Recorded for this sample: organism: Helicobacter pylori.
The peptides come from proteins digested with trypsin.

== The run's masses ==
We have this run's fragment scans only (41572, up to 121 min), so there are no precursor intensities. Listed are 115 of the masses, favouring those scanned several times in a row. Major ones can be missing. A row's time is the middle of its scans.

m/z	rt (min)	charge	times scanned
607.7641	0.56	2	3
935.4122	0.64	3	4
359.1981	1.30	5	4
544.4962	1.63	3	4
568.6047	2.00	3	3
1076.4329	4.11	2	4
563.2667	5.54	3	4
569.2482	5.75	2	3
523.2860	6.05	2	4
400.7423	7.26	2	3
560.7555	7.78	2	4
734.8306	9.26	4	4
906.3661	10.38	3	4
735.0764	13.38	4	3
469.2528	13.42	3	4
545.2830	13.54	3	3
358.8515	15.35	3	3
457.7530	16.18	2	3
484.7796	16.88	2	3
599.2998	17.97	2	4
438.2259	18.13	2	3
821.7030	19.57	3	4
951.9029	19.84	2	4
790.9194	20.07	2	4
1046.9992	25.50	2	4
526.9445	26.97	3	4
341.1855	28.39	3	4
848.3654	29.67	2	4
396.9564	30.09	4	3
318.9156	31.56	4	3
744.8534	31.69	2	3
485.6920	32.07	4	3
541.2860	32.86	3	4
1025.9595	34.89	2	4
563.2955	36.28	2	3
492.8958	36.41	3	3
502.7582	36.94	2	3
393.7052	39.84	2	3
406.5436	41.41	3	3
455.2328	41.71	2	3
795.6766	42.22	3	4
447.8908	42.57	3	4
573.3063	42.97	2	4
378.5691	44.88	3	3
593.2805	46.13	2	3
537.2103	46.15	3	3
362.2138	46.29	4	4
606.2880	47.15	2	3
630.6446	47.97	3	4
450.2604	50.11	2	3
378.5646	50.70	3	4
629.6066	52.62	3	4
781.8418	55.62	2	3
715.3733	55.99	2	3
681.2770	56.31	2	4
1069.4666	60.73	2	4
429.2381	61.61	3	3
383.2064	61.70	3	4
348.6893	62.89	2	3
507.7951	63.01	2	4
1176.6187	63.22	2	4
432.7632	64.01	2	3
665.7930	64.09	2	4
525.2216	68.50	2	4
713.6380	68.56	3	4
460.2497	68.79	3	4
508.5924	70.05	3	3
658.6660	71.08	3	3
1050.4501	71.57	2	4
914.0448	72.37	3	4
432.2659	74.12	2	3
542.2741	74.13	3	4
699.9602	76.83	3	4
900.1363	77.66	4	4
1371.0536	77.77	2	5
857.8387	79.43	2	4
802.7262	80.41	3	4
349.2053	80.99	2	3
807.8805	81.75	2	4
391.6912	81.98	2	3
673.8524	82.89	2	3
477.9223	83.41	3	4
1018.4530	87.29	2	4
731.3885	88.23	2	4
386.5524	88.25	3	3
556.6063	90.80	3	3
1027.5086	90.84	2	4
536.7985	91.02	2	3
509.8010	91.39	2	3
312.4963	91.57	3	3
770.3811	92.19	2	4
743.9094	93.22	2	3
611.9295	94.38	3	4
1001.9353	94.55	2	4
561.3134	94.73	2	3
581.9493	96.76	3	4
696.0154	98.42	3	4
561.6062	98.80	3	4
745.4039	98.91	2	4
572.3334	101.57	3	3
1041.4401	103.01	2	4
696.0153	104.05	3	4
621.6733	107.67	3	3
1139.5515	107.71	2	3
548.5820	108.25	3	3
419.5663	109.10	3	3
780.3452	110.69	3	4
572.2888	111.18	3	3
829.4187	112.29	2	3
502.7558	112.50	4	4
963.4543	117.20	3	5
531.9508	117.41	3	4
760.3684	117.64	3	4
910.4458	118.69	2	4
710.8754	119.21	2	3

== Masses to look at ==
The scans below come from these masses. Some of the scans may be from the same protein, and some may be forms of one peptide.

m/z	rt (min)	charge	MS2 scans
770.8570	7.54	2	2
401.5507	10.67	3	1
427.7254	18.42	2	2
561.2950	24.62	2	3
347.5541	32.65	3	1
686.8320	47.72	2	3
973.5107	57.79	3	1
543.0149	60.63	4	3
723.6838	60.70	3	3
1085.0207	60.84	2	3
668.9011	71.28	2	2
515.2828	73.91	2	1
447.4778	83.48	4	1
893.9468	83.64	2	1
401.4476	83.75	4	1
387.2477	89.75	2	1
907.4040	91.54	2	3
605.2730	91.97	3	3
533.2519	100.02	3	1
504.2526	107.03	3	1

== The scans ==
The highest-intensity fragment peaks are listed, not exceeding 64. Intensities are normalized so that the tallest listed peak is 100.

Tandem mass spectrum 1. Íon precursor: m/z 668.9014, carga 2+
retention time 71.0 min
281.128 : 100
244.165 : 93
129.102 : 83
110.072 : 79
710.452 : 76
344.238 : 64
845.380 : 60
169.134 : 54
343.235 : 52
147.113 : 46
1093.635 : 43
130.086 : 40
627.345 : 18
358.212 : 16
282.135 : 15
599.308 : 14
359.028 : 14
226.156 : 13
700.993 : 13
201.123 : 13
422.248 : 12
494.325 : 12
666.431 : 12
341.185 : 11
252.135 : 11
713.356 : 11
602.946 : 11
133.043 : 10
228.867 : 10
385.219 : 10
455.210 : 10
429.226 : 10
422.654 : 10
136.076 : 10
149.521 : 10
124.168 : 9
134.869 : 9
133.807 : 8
Candidate: RVELLVPATNPK [90%]
Source protein: a variant or close relative of Polyphosphate kinase (ppk, O25654)
What each peak is: y1-H2O = 129.102, y1-NH3 = 130.086, y1 = 147.113, y2-H2O = 226.156, y2 = 244.165, y3-NH3 = 341.185, y3 = 358.212, b3 = 385.219, y6 = 627.345, b6 = 710.452, b10 = 1093.635

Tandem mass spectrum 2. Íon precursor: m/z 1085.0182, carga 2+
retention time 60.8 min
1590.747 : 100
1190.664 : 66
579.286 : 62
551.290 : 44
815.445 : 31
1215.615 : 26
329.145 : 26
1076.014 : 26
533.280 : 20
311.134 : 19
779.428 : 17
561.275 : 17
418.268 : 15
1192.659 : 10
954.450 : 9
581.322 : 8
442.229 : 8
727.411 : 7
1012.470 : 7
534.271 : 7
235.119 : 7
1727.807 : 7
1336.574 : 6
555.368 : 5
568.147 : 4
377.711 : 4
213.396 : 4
Candidate: EAQLHPYDGQTNPHYTGLK [90%]
Source protein: Nickel-dependent hydrogenase large subunit (F7218_07490, A0A7K1P1Y1)
What each peak is: HP internal = 235.119, b3-H2O = 311.134, b3 = 329.145, y4 = 418.268, b4 = 442.229, a5 = 551.290, b5-H2O = 561.275, b5 = 579.286, y5 = 581.322, y7 = 815.445, b8 = 954.450, parent-H2O++ = 1076.014, y11 = 1215.615, b12-H2O = 1336.574, y14 = 1590.747, y15 = 1727.807

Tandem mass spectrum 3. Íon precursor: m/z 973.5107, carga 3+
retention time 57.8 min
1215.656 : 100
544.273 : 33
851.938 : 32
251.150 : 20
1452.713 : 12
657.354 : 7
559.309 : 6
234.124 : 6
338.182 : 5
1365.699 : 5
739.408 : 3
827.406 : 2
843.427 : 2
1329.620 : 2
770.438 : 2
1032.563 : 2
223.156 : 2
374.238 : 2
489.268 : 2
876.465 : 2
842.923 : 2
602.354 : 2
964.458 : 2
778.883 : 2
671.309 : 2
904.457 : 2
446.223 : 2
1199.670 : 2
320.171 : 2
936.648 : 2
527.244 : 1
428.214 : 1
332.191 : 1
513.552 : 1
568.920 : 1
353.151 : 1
Candidate: unassigned

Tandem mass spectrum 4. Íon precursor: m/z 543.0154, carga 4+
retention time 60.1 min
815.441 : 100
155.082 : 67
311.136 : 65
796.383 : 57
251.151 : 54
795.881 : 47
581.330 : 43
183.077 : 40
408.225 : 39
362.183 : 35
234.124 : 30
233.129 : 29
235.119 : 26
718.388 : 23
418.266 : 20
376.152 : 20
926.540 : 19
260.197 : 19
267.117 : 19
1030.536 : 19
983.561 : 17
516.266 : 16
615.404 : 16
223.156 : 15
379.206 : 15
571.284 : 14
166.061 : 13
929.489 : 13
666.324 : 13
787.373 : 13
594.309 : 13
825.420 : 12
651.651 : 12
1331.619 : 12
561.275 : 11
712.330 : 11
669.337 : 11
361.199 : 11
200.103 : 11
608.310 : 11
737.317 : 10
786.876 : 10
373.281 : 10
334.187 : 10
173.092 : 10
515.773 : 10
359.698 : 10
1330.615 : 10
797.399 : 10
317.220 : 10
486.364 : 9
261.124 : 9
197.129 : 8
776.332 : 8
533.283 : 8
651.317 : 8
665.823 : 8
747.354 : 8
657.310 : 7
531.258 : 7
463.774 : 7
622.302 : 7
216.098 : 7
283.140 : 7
The same neutral mass as scan 2, at another charge. Recurring here: that scan's y4, y5 and y7.
Candidate: EAQLHPYDGQTNPHYTGLK [99%]
Source protein: Nickel-dependent hydrogenase large subunit (F7218_07490, A0A7K1P1Y1)
What each peak is: a2 = 173.092, b2-H2O = 183.077, AQ internal = 200.103, TN internal = 216.098, LH-CO internal = 223.156, PY-CO internal = 233.129, HP internal = 235.119, LH internal = 251.151, y2 = 260.197, PY internal = 261.124, b3-H2O = 311.136, y3 = 317.220, y6++ = 359.698, PYD internal = 376.152, QLH internal = 379.206, y7++ = 408.225, y4 = 418.266, y9++ = 515.773, b5-H2O = 561.275, y10-NH3++ = 571.284, y5 = 581.330, y11++ = 608.310, y12-NH3++ = 657.310, y12++ = 665.823, y12++ M+1 = 666.324, PHYTGL internal = 669.337, y6 = 718.388, y13++ = 747.354, y14-H2O++ = 786.876, y14-NH3++ = 787.373, y14++ = 795.881, y14++ M+1 = 796.383, y7 = 815.441, y8 = 929.489, y9 = 1030.536

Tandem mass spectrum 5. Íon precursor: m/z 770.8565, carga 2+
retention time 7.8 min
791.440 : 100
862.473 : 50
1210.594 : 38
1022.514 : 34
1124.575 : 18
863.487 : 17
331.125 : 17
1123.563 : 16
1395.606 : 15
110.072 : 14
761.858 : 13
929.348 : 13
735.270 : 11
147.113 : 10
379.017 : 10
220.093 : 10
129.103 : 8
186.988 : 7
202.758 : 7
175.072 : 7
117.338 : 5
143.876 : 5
Candidate: SDQSTC[+57.0215]APYRIDK [99%]
Source protein: Nickel-dependent hydrogenase large subunit (F7218_07490, A0A7K1P1Y1)
What each peak is: y1-H2O = 129.103, y1 = 147.113, a2 = 175.072, b3 = 331.125, parent-H2O++ = 761.858, y6 = 791.440, y7 = 862.473, y8 = 1022.514, y9 = 1123.563, y9 M+1 = 1124.575, y10 = 1210.594

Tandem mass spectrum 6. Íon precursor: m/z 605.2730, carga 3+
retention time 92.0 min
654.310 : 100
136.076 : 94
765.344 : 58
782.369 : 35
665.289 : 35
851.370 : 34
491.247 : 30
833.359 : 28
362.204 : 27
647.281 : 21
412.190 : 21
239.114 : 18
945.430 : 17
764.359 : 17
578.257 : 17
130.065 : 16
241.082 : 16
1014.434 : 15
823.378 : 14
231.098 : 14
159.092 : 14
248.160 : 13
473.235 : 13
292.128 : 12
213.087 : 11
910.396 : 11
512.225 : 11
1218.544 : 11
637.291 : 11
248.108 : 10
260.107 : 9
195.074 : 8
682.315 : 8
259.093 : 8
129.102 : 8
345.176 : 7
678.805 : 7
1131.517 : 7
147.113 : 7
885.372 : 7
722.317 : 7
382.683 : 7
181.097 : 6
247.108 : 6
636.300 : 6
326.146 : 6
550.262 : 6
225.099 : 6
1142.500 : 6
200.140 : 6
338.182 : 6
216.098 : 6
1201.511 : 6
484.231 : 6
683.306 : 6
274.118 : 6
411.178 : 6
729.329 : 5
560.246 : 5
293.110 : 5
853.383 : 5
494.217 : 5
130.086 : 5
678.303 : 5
Candidate: EEVTHSWYQYENTK [99%]
Source protein: a variant or close relative of Nickel-dependent hydrogenase large subunit (F7218_07490, A0A7K1P1Y1)
What each peak is: y1-H2O = 129.102, y1-NH3 = 130.086, imm(Y) = 136.076, y1 = 147.113, imm(W) = 159.092, NT internal = 216.098, HS internal = 225.099, a2 = 231.098, TH internal = 239.114, b2-H2O = 241.082, y2 = 248.160, b2 = 259.093, SW internal = 274.118, YQ internal = 292.128, THS internal = 326.146, VTH internal = 338.182, y3-NH3 = 345.176, y3 = 362.204, y6-H2O++ = 382.683, HSW internal = 411.178, y4-H2O = 473.235, y4 = 491.247, THSW internal = 512.225, b5-H2O = 578.257, y5-H2O = 636.300, y5 = 654.310, b6-H2O = 665.289, y10++ = 678.303, y10++ M+1 = 678.805, b6 = 683.306, y6-H2O = 764.359, y6-NH3 = 765.344, y6 = 782.369, b7-H2O = 851.370, y7 = 945.430, b8-H2O = 1014.434, y8 = 1131.517, b9-H2O = 1142.500, y9-NH3 = 1201.511, y9 = 1218.544

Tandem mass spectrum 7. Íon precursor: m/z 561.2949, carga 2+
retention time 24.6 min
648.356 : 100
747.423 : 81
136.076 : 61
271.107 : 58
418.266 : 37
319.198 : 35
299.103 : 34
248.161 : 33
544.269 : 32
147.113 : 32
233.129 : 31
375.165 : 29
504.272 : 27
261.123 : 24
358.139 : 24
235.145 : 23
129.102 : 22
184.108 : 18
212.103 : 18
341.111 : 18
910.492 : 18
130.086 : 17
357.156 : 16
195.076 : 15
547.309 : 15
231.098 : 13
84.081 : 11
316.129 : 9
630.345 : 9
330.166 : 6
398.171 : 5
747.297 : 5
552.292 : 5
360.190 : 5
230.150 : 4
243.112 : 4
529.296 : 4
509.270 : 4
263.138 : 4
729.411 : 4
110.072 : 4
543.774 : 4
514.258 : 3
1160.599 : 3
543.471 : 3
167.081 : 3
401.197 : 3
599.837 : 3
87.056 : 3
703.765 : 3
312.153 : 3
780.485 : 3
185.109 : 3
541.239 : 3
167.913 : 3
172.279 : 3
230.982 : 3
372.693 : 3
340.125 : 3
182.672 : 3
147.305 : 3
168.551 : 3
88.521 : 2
Candidate: NPYVTEVATK [99%]
Source protein: Nickel-dependent hydrogenase large subunit (F7218_07490, A0A7K1P1Y1)
What each peak is: imm(K-NH3) = 84.081, a1 = 87.056, y1-H2O = 129.102, y1-NH3 = 130.086, imm(Y) = 136.076, y1 = 147.113, a2 = 184.108, a2 M+1 = 185.109, b2-NH3 = 195.076, b2 = 212.103, y2-H2O = 230.150, TE internal = 231.098, PY-CO internal = 233.129, YV-CO internal = 235.145, y2 = 248.161, PY internal = 261.123, YV internal = 263.138, VTE-H2O internal = 312.153, y3 = 319.198, VTE internal = 330.166, b3-H2O = 357.156, b3-NH3 = 358.139, PYV internal = 360.190, b3 = 375.165, y4 = 418.266, y9++ = 504.272, y5-H2O = 529.296, y5 = 547.309, parent-H2O++ = 552.292, y6-H2O = 630.345, y6 = 648.356, y7-H2O = 729.411, y7 = 747.423, y8 = 910.492

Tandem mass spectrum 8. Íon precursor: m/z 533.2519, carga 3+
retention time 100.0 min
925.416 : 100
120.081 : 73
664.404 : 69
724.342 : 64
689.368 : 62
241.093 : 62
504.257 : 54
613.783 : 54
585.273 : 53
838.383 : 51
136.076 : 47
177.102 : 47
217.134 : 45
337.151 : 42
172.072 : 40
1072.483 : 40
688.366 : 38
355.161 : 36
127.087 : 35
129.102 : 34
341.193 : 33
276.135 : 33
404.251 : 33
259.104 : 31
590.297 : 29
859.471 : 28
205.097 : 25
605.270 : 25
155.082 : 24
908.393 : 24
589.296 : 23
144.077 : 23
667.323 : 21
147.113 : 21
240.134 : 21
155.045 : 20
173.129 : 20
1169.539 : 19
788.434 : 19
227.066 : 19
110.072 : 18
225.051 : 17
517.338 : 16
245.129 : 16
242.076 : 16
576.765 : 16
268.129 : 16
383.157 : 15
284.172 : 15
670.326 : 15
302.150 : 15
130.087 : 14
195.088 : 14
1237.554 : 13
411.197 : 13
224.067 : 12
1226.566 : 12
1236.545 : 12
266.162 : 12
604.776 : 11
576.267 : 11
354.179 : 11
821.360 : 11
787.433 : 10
Candidate: [+57.0215]-GGSLGPFSNGYYGHK [70%]
Source protein: a variant or close relative of Nickel-dependent hydrogenase large subunit (F7218_07490, A0A7K1P1Y1), if the peptide is right
What each peak is: imm(H) = 110.072, imm(F) = 120.081, GP-CO internal = 127.087, y1-H2O = 129.102, y1-NH3 = 130.087, imm(Y) = 136.076, a2 = 144.077, y1 = 147.113, GP internal = 155.082, b2 = 172.072, GH internal = 195.088, PF-CO internal = 217.134, b3-H2O = 241.093, PF internal = 245.129, b3 = 259.104, y2-H2O = 266.162, y2 = 284.172, GPF internal = 302.150, y3 = 341.193, b4-H2O = 354.179, b5-H2O = 411.197, y4 = 504.257, y10-H2O++ = 576.267, y10-NH3++ = 576.765, y10++ = 585.273, y11-H2O++ = 604.776, y11-NH3++ = 605.270, y11++ = 613.783, y5 = 667.323, y12++ = 670.326, y6 = 724.342, y7-NH3 = 821.360, y7 = 838.383, y8-NH3 = 908.393, y8 = 925.416, y9 = 1072.483, y10 = 1169.539, y11 = 1226.566

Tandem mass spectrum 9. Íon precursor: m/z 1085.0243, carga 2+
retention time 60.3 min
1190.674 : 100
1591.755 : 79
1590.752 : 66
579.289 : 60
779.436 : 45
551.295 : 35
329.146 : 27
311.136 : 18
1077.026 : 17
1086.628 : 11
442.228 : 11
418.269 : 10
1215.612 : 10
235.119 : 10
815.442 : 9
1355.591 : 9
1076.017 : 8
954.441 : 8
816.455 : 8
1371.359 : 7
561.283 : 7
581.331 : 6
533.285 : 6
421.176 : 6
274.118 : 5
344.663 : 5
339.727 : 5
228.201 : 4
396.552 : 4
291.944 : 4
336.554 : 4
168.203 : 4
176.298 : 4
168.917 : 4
Same neutral mass as scan 4, at another charge and at about the same time. Shared peaks include that scan's y4, y5 and y7.
Candidate: EAQLHPYDGQTNPHYTGLK [90%]
Source protein: Nickel-dependent hydrogenase large subunit (F7218_07490, A0A7K1P1Y1)
What each peak is: b3-H2O = 311.136, b3 = 329.146, y4 = 418.269, b4 = 442.228, a5 = 551.295, b5-H2O = 561.283, b5 = 579.289, y5 = 581.331, y7 = 815.442, b8 = 954.441, parent-H2O++ = 1076.017, y11 = 1215.612, y14 = 1590.752, y14 M+1 = 1591.755

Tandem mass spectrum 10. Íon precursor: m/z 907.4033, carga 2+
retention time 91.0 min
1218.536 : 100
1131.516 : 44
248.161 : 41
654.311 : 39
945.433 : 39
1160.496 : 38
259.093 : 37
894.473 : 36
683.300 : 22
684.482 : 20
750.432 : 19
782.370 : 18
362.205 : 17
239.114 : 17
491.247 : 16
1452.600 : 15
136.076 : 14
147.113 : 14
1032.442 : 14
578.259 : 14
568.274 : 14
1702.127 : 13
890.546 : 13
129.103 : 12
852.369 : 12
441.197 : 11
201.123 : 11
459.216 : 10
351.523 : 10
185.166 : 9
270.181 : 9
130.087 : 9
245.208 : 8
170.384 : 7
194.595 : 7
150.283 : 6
Same neutral mass as scan 6, in a different charge state. The peaks in common include that scan's y2, y3, y4, y5, y6, y7, y8 and y9.
Candidate: EEVTHSWYQYENTK [99%]
Source protein: a variant or close relative of Nickel-dependent hydrogenase large subunit (F7218_07490, A0A7K1P1Y1)
What each peak is: y1-H2O = 129.103, y1-NH3 = 130.087, imm(Y) = 136.076, y1 = 147.113, VT internal = 201.123, TH internal = 239.114, y2 = 248.161, b2 = 259.093, y3 = 362.205, b4-H2O = 441.197, y4 = 491.247, b5-H2O = 578.259, y5 = 654.311, b6 = 683.300, y6 = 782.370, y7 = 945.433, b8 = 1032.442, y8 = 1131.516, b9 = 1160.496, y9 = 1218.536, b11 = 1452.600

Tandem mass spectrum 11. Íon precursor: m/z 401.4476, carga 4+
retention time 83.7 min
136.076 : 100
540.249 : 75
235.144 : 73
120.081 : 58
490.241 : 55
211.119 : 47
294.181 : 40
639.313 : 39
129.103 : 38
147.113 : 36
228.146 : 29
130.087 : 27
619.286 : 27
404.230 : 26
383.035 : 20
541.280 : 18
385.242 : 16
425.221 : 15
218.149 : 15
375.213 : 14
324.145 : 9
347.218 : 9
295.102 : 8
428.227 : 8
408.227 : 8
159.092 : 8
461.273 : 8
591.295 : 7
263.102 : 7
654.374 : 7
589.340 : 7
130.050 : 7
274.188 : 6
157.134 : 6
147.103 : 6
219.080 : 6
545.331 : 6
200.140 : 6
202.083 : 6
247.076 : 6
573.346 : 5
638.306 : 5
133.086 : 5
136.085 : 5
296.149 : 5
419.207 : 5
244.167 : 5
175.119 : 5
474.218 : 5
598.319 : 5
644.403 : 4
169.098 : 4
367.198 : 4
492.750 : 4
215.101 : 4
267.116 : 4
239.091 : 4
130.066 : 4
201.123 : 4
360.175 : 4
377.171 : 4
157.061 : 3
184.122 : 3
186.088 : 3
Candidate: ARFDEESNLHWAK [99%]
Source protein: Polyphosphate kinase (ppk, O25654)
What each peak is: imm(F) = 120.081, y1-H2O = 129.103, y1-NH3 = 130.087, y1 = 147.113, imm(W) = 159.092, y2-H2O = 200.140, y2-NH3 = 201.123, b2-NH3 = 211.119, y2 = 218.149, b2 = 228.146, a3 = 347.218, b3 = 375.213, y3 = 404.230, RFD internal = 419.207, y7++ = 428.227, b4 = 490.241, y8++ = 492.750, b5 = 619.286, y5 = 654.374

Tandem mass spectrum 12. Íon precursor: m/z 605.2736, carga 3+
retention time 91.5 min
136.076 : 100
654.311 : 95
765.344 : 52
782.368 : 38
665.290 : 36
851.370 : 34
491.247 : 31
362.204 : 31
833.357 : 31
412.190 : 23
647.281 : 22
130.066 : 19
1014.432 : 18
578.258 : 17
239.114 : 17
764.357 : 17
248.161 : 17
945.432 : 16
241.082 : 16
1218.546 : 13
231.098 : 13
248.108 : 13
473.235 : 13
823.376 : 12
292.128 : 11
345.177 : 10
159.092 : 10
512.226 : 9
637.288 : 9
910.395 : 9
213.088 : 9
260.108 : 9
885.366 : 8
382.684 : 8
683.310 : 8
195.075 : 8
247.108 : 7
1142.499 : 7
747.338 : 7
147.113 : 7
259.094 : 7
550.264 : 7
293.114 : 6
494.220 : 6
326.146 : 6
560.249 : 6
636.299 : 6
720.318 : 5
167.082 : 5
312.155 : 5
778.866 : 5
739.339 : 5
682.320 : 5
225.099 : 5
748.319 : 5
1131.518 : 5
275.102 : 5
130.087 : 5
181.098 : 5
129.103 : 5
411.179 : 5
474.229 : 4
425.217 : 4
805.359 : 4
The same precursor as scan 6. Shared peaks include that scan's y2, y3, y4, y5, y6, y7, y8 and y9.
Candidate: EEVTHSWYQYENTK [99%]
Source protein: a variant or close relative of Nickel-dependent hydrogenase large subunit (F7218_07490, A0A7K1P1Y1)
What each peak is: y1-H2O = 129.103, y1-NH3 = 130.087, imm(Y) = 136.076, y1 = 147.113, imm(W) = 159.092, HS internal = 225.099, a2 = 231.098, TH internal = 239.114, b2-H2O = 241.082, y2 = 248.161, b2 = 259.094, YE-H2O internal = 275.102, YQ internal = 292.128, YE internal = 293.114, THS internal = 326.146, y3-NH3 = 345.177, y3 = 362.204, y6-H2O++ = 382.684, HSW internal = 411.179, VTHS internal = 425.217, y4-H2O = 473.235, y4 = 491.247, THSW internal = 512.226, b5-H2O = 578.258, y5-H2O = 636.299, y5-NH3 = 637.288, y5 = 654.311, b6-H2O = 665.290, y11-NH3++ = 720.318, y6-H2O = 764.357, y6-NH3 = 765.344, y6 = 782.368, b7-H2O = 851.370, y7 = 945.432, b8-H2O = 1014.432, y8 = 1131.518, b9-H2O = 1142.499, y9 = 1218.546

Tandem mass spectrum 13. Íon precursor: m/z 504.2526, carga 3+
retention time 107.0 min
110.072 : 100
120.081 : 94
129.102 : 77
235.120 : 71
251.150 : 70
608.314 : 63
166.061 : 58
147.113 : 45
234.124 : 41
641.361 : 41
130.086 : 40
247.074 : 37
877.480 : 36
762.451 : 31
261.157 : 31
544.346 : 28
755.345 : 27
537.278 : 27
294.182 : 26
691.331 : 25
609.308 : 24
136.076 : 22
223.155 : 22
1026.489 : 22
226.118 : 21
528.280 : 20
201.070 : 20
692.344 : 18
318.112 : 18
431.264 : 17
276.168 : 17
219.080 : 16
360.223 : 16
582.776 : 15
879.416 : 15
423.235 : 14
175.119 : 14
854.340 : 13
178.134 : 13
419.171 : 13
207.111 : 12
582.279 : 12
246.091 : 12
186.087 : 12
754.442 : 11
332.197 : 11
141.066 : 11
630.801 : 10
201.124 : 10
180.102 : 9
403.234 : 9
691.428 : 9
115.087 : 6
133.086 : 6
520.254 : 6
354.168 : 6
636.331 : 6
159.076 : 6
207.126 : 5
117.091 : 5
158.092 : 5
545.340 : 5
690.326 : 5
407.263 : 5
Candidate: IHPHFNENDLFK [99%]
Source protein: Polyphosphate kinase (ppk, O25654)
What each peak is: imm(H) = 110.072, imm(F) = 120.081, y1-H2O = 129.102, y1-NH3 = 130.086, y1 = 147.113, a2 = 223.155, b2 = 251.150, y2-H2O = 276.168, y2 = 294.182, y3 = 407.263, y9++ = 582.279, y9++ M+1 = 582.776, y10++ = 630.801, y5 = 636.331, y11-H2O++ = 690.326, y7 = 879.416, y8 = 1026.489

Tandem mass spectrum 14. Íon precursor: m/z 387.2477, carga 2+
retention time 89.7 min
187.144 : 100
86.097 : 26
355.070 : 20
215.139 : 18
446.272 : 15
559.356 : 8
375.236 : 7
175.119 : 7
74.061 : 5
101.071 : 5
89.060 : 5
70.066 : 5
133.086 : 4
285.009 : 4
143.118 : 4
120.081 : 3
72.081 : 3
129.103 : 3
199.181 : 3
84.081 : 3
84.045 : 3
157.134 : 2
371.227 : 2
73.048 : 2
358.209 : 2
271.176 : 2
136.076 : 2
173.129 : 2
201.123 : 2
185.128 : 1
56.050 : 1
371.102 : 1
Candidate: TLLASLR [99%]
Source protein: Polyphosphate kinase (ppk, O25654)
What each peak is: a1 = 74.061, imm(L/I) = 86.097, LA-CO internal = 157.134, SL-CO internal = 173.129, y1 = 175.119, LA internal = 185.128, a2 = 187.144, SL internal = 201.123, b2 = 215.139, y2-NH3 = 271.176, y3-NH3 = 358.209, y3 = 375.236, y4 = 446.272, y5 = 559.356

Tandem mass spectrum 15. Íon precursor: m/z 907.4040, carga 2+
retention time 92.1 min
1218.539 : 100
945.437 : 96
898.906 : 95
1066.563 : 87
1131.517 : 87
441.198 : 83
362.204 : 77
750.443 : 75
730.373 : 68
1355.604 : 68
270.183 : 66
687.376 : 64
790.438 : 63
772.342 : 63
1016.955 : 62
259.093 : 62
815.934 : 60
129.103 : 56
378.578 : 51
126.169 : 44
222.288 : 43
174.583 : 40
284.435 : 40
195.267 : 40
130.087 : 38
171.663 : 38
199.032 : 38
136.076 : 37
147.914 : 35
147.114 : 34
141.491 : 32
Same precursor as scan 10. The peaks in common include scan 10's b2, y1, y3, y7, y8 and y9.
Candidate: EEVTHSWYQYENTK [99%]
Source protein: a variant or close relative of Nickel-dependent hydrogenase large subunit (F7218_07490, A0A7K1P1Y1)
What each peak is: y1-H2O = 129.103, y1-NH3 = 130.087, imm(Y) = 136.076, y1 = 147.114, b2 = 259.093, y3 = 362.204, b4-H2O = 441.198, parent-NH3++ = 898.906, y7 = 945.437, y8 = 1131.517, y9 = 1218.539, y10 = 1355.604

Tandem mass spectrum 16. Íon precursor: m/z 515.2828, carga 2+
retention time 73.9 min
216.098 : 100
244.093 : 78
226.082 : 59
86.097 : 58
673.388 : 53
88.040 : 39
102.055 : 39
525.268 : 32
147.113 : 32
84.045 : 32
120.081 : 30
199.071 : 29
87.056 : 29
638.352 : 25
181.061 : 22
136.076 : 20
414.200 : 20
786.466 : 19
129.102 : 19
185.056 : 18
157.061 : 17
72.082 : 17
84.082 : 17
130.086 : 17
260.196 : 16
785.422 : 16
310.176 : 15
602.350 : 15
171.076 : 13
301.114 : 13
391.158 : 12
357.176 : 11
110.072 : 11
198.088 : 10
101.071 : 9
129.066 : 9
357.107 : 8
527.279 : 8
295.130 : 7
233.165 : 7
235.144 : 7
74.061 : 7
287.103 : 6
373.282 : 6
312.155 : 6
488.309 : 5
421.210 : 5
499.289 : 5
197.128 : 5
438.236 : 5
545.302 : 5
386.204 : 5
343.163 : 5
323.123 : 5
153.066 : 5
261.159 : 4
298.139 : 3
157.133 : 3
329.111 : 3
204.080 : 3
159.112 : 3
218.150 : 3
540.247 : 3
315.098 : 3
Candidate: NEIANDIIK [99%]
Source protein: Polyphosphate kinase (ppk, O25654)
What each peak is: imm(E-H2O) = 84.045, imm(K-NH3) = 84.082, imm(L/I) = 86.097, a1 = 87.056, imm(D) = 88.040, imm(E) = 102.055, y1-H2O = 129.102, y1-NH3 = 130.086, y1 = 147.113, a2 = 216.098, b2-H2O = 226.082, b2 = 244.093, y2 = 260.196, AND internal = 301.114, NDI internal = 343.163, b3 = 357.176, y3 = 373.282, IAND internal = 414.200, y4 = 488.309, y5 = 602.350, y6 = 673.388, y7 = 786.466
Probably mixed in: NEFLSQYK (2+, m/z 514.76): y2 = 310.176, b3 = 391.158, y3 = 438.236, y4 = 525.268, y5 = 638.352, y6 = 785.422

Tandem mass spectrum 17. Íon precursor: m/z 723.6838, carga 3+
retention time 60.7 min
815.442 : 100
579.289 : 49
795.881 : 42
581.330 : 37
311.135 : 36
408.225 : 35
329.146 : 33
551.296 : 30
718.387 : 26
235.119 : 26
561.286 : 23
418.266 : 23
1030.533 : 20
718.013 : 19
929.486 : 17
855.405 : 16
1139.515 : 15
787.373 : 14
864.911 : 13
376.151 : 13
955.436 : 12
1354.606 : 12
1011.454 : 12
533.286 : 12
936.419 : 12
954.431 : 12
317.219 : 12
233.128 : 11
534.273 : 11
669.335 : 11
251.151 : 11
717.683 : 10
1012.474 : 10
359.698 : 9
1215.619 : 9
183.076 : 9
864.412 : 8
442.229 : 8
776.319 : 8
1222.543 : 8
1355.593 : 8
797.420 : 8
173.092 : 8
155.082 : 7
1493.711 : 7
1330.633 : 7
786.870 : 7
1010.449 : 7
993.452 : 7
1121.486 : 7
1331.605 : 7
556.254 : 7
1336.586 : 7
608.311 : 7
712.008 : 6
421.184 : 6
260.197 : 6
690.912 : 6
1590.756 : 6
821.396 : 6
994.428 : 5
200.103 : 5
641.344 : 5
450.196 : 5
Same neutral mass as scan 4, in a different charge state. Shared peaks include scan 4's y6, y6++, y7, y7++, y8, y9, y11++ and y14++.
Candidate: EAQLHPYDGQTNPHYTGLK [99%]
Source protein: Nickel-dependent hydrogenase large subunit (F7218_07490, A0A7K1P1Y1)
What each peak is: a2 = 173.092, b2-H2O = 183.076, AQ internal = 200.103, HP internal = 235.119, LH internal = 251.151, y2 = 260.197, b3-H2O = 311.135, y3 = 317.219, b3 = 329.146, y6++ = 359.698, PYD internal = 376.151, y7++ = 408.225, y4 = 418.266, b4 = 442.229, a5 = 551.296, PHYTG internal = 556.254, b5 = 579.289, y5 = 581.330, y11++ = 608.311, PHYTGL internal = 669.335, parent-H2O+++ = 717.683, parent-NH3+++ = 718.013, y6 = 718.387, y14-H2O++ = 786.870, y14-NH3++ = 787.373, y14++ = 795.881, y7 = 815.442, b7-H2O = 821.396, y15-H2O++ = 855.405, y15++ = 864.412, y15++ M+1 = 864.911, y8 = 929.486, b8-H2O = 936.419, b8 = 954.431, b17++ = 955.436, b9-H2O = 993.452, b9-NH3 = 994.428, b9 = 1011.454, y9 = 1030.533, b10 = 1139.515, y11 = 1215.619, b11-H2O = 1222.543, y12 = 1330.633, b12-H2O = 1336.586, b12 = 1354.606, y13 = 1493.711, y14 = 1590.756

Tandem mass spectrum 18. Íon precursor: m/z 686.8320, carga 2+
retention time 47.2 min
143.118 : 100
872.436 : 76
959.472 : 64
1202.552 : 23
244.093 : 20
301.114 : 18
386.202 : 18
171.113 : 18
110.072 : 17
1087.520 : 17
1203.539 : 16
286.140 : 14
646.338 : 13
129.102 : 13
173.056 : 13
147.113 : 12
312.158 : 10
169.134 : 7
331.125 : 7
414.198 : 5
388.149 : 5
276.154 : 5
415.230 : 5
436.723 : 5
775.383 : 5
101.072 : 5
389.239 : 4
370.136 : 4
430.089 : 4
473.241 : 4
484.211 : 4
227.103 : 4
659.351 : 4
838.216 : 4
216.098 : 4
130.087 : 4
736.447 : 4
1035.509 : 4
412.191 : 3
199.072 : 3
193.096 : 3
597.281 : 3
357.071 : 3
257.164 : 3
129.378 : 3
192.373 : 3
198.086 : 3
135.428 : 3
Candidate: GIDGASPEEQLEK [99%]
Source protein: Polyphosphate kinase (ppk, O25654)
What each peak is: imm(Q) = 101.072, y1-H2O = 129.102, y1-NH3 = 130.087, a2 = 143.118, y1 = 147.113, b2 = 171.113, DG internal = 173.056, GAS-H2O internal = 198.086, GAS internal = 216.098, PE internal = 227.103, DGA internal = 244.093, y2 = 276.154, b3 = 286.140, DGAS internal = 331.125, a5 = 386.202, y3 = 389.239, b5 = 414.198, y7++ = 436.723, y5 = 646.338, y6 = 775.383, y7 = 872.436, y8 = 959.472, y10 = 1087.520, y11 = 1202.552

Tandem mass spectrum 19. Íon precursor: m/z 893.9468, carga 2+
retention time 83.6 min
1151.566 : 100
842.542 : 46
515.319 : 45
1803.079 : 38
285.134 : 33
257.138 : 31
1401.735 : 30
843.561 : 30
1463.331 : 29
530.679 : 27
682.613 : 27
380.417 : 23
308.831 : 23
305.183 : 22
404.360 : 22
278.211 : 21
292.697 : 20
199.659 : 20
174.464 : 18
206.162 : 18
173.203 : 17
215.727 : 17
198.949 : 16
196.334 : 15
Candidate: HFTHLSTGNYNPLSAK [90%]
Source protein: Polyphosphate kinase (ppk, O25654)
What each peak is: a2 = 257.138, b2 = 285.134, y3 = 305.183, y5 = 515.319, y11 = 1151.566, y13 = 1401.735

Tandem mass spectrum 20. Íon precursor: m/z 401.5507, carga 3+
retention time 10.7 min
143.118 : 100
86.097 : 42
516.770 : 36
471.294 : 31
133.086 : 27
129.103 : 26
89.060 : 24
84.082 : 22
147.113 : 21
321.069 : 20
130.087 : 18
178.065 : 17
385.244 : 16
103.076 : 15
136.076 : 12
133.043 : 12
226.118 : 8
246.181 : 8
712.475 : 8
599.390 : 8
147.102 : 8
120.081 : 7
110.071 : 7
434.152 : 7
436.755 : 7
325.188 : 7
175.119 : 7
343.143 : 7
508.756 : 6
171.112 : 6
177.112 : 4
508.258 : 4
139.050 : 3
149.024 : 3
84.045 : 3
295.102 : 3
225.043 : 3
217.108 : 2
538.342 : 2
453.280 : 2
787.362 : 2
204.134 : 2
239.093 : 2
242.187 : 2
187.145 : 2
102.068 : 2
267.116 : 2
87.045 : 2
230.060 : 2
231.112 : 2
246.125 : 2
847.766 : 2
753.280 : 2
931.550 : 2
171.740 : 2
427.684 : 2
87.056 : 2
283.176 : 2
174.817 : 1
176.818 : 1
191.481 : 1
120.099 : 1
Candidate: GIC[+57.0215]C[+57.0215]LKPQVK [99%]
Source protein: Polyphosphate kinase (ppk, O25654)
What each peak is: imm(Q-NH3) = 84.045, imm(K-NH3) = 84.082, imm(L/I) = 86.097, y1-H2O = 129.103, y1-NH3 = 130.087, imm(C(cam)) = 133.043, a2 = 143.118, y1 = 147.113, b2 = 171.112, PQ internal = 226.118, LK internal = 242.187, y2 = 246.181, C[+57.0215]C[+57.0215] internal = 321.069, PQV internal = 325.188, IC[+57.0215]C[+57.0215] internal = 434.152, y7++ = 436.755, y4-H2O = 453.280, y4 = 471.294, y8-NH3++ = 508.258, y8++ = 516.770, y5 = 599.390, y6 = 712.475

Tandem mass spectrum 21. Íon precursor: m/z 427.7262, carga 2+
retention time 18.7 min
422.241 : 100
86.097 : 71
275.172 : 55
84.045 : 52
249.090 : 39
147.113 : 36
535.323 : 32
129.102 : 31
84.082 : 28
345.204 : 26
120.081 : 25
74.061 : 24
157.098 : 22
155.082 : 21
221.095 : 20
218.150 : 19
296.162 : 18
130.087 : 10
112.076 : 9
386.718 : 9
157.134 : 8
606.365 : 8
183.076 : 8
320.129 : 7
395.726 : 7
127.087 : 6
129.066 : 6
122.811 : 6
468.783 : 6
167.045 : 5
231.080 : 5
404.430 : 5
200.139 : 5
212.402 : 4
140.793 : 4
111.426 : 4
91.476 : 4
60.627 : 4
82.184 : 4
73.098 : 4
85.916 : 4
Candidate: M[+15.9949]TAIFGAK [99%]
Source protein: Nickel-dependent hydrogenase large subunit (F7218_07490, A0A7K1P1Y1)
What each peak is: imm(T) = 74.061, imm(K-NH3) = 84.082, imm(L/I) = 86.097, imm(F) = 120.081, GA internal = 129.066, y1-H2O = 129.102, y1-NH3 = 130.087, y1 = 147.113, y2-H2O = 200.139, y2 = 218.150, a2 = 221.095, b2-H2O = 231.080, b2 = 249.090, y3 = 275.172, b3 = 320.129, y7-H2O++ = 345.204, parent-CH4SO++ = 395.726, y4 = 422.241, y5 = 535.323, y6 = 606.365

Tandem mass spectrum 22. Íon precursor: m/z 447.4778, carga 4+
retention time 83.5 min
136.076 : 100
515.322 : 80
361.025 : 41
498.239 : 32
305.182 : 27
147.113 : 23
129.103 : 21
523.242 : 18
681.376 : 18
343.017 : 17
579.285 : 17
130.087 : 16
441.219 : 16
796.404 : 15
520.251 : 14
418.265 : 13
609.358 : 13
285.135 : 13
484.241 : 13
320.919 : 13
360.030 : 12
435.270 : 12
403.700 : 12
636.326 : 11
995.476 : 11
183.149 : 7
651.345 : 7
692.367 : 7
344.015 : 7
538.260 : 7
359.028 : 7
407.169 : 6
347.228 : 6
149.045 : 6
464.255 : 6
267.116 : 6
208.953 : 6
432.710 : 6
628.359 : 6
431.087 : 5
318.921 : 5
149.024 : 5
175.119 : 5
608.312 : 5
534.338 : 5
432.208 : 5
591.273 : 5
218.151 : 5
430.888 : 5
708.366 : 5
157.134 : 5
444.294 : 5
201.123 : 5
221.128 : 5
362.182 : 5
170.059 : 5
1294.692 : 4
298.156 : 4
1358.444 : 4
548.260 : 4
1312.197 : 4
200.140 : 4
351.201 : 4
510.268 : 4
The same neutral mass as scan 19, at another charge and at about the same time. Shared peaks include scan 19's b2, y3 and y5.
Candidate: HFTHLSTGNYNPLSAK [99%]
Source protein: Polyphosphate kinase (ppk, O25654)
What each peak is: y1-H2O = 129.103, y1-NH3 = 130.087, imm(Y) = 136.076, y1 = 147.113, y2-H2O = 200.140, y2-NH3 = 201.123, y2 = 218.151, b2 = 285.135, y3 = 305.182, b6++ = 362.182, b7-H2O++ = 403.700, y4 = 418.265, b8-H2O++ = 432.208, b8++ = 441.219, b9++ = 498.239, y5 = 515.322, b4 = 523.242, b5 = 636.326, b9 = 995.476
Probably mixed in: AEHSILLDM[+15.9949]GIK (3+, m/z 448.24): y4 = 464.255, b5 = 538.260, y5 = 579.285, b6 = 651.345, y6 = 692.367

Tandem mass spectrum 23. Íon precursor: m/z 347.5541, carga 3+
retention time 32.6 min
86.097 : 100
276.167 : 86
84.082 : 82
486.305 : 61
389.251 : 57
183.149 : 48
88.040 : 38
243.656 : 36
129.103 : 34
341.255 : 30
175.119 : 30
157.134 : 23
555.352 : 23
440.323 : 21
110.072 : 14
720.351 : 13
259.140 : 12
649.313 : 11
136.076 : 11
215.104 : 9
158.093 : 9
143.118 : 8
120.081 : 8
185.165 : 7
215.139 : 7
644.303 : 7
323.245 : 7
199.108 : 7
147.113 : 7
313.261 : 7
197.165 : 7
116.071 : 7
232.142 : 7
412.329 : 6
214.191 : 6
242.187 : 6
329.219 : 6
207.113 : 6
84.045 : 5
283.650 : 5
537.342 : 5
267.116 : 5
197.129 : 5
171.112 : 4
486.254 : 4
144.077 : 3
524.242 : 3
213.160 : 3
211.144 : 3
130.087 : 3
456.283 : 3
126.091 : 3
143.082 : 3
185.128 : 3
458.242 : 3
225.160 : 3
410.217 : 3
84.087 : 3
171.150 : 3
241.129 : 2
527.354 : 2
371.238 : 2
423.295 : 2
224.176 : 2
Candidate: KIVVDPITR [99%]
Source protein: Nickel-dependent hydrogenase large subunit (F7218_07490, A0A7K1P1Y1)
What each peak is: imm(K-NH3) = 84.082, imm(L/I) = 86.097, imm(D) = 88.040, y1-NH3 = 158.093, y1 = 175.119, PI-CO internal = 183.149, IV-CO internal = 185.165, IT-H2O internal = 197.129, PI internal = 211.144, IV internal = 213.160, a2 = 214.191, VD internal = 215.104, IT internal = 215.139, b2-H2O = 224.176, b2-NH3 = 225.160, b2 = 242.187, y4++ = 243.656, y2-NH3 = 259.140, y2 = 276.167, a3 = 313.261, b3-H2O = 323.245, b3 = 341.255, y3-H2O = 371.238, y3 = 389.251, a4 = 412.329, b4-NH3 = 423.295, b4 = 440.323, y4 = 486.305, a5 = 527.354, b5-H2O = 537.342, b5 = 555.352

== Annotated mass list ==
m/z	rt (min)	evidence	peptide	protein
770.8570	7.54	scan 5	SDQSTC[+57.0215]APYRIDK	Nickel-dependent hydrogenase large subunit (A0A7K1P1Y1)
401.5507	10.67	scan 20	GIC[+57.0215]C[+57.0215]LKPQVK	ppk
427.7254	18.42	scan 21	M[+15.9949]TAIFGAK	Nickel-dependent hydrogenase large subunit (A0A7K1P1Y1)
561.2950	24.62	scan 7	NPYVTEVATK	Nickel-dependent hydrogenase large subunit (A0A7K1P1Y1)
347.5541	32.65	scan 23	KIVVDPITR	Nickel-dependent hydrogenase large subunit (A0A7K1P1Y1)
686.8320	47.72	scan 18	GIDGASPEEQLEK	ppk
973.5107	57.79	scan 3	unassigned	-
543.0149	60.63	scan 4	EAQLHPYDGQTNPHYTGLK	Nickel-dependent hydrogenase large subunit (A0A7K1P1Y1)
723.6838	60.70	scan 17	EAQLHPYDGQTNPHYTGLK	Nickel-dependent hydrogenase large subunit (A0A7K1P1Y1)
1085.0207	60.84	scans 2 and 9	EAQLHPYDGQTNPHYTGLK	Nickel-dependent hydrogenase large subunit (A0A7K1P1Y1)
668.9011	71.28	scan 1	RVELLVPATNPK	a variant or close relative of ppk
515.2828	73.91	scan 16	NEIANDIIK	ppk
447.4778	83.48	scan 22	HFTHLSTGNYNPLSAK	ppk
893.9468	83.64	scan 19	HFTHLSTGNYNPLSAK	ppk
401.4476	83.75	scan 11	ARFDEESNLHWAK	ppk
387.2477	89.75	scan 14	TLLASLR	ppk
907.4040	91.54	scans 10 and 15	EEVTHSWYQYENTK	a variant or close relative of Nickel-dependent hydrogenase large subunit (A0A7K1P1Y1)
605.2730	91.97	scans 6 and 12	EEVTHSWYQYENTK	a variant or close relative of Nickel-dependent hydrogenase large subunit (A0A7K1P1Y1)
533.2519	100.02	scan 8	[+57.0215]-GGSLGPFSNGYYGHK (uncertain)	a variant or close relative of Nickel-dependent hydrogenase large subunit (A0A7K1P1Y1), if the peptide is right
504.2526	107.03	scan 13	IHPHFNENDLFK	ppk

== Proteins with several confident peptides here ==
- Scans 1, 11, 13, 14, 16, 18, 19, 20 and 22: 8 peptides of Polyphosphate kinase (ppk, O25654) or of its close relatives.
- Scans 2, 4, 5, 6, 7, 9, 10, 12, 15, 17, 21 and 23: 6 peptides of Nickel-dependent hydrogenase large subunit (F7218_07490, A0A7K1P1Y1) or of its close relatives. Scan 8 may belong here too.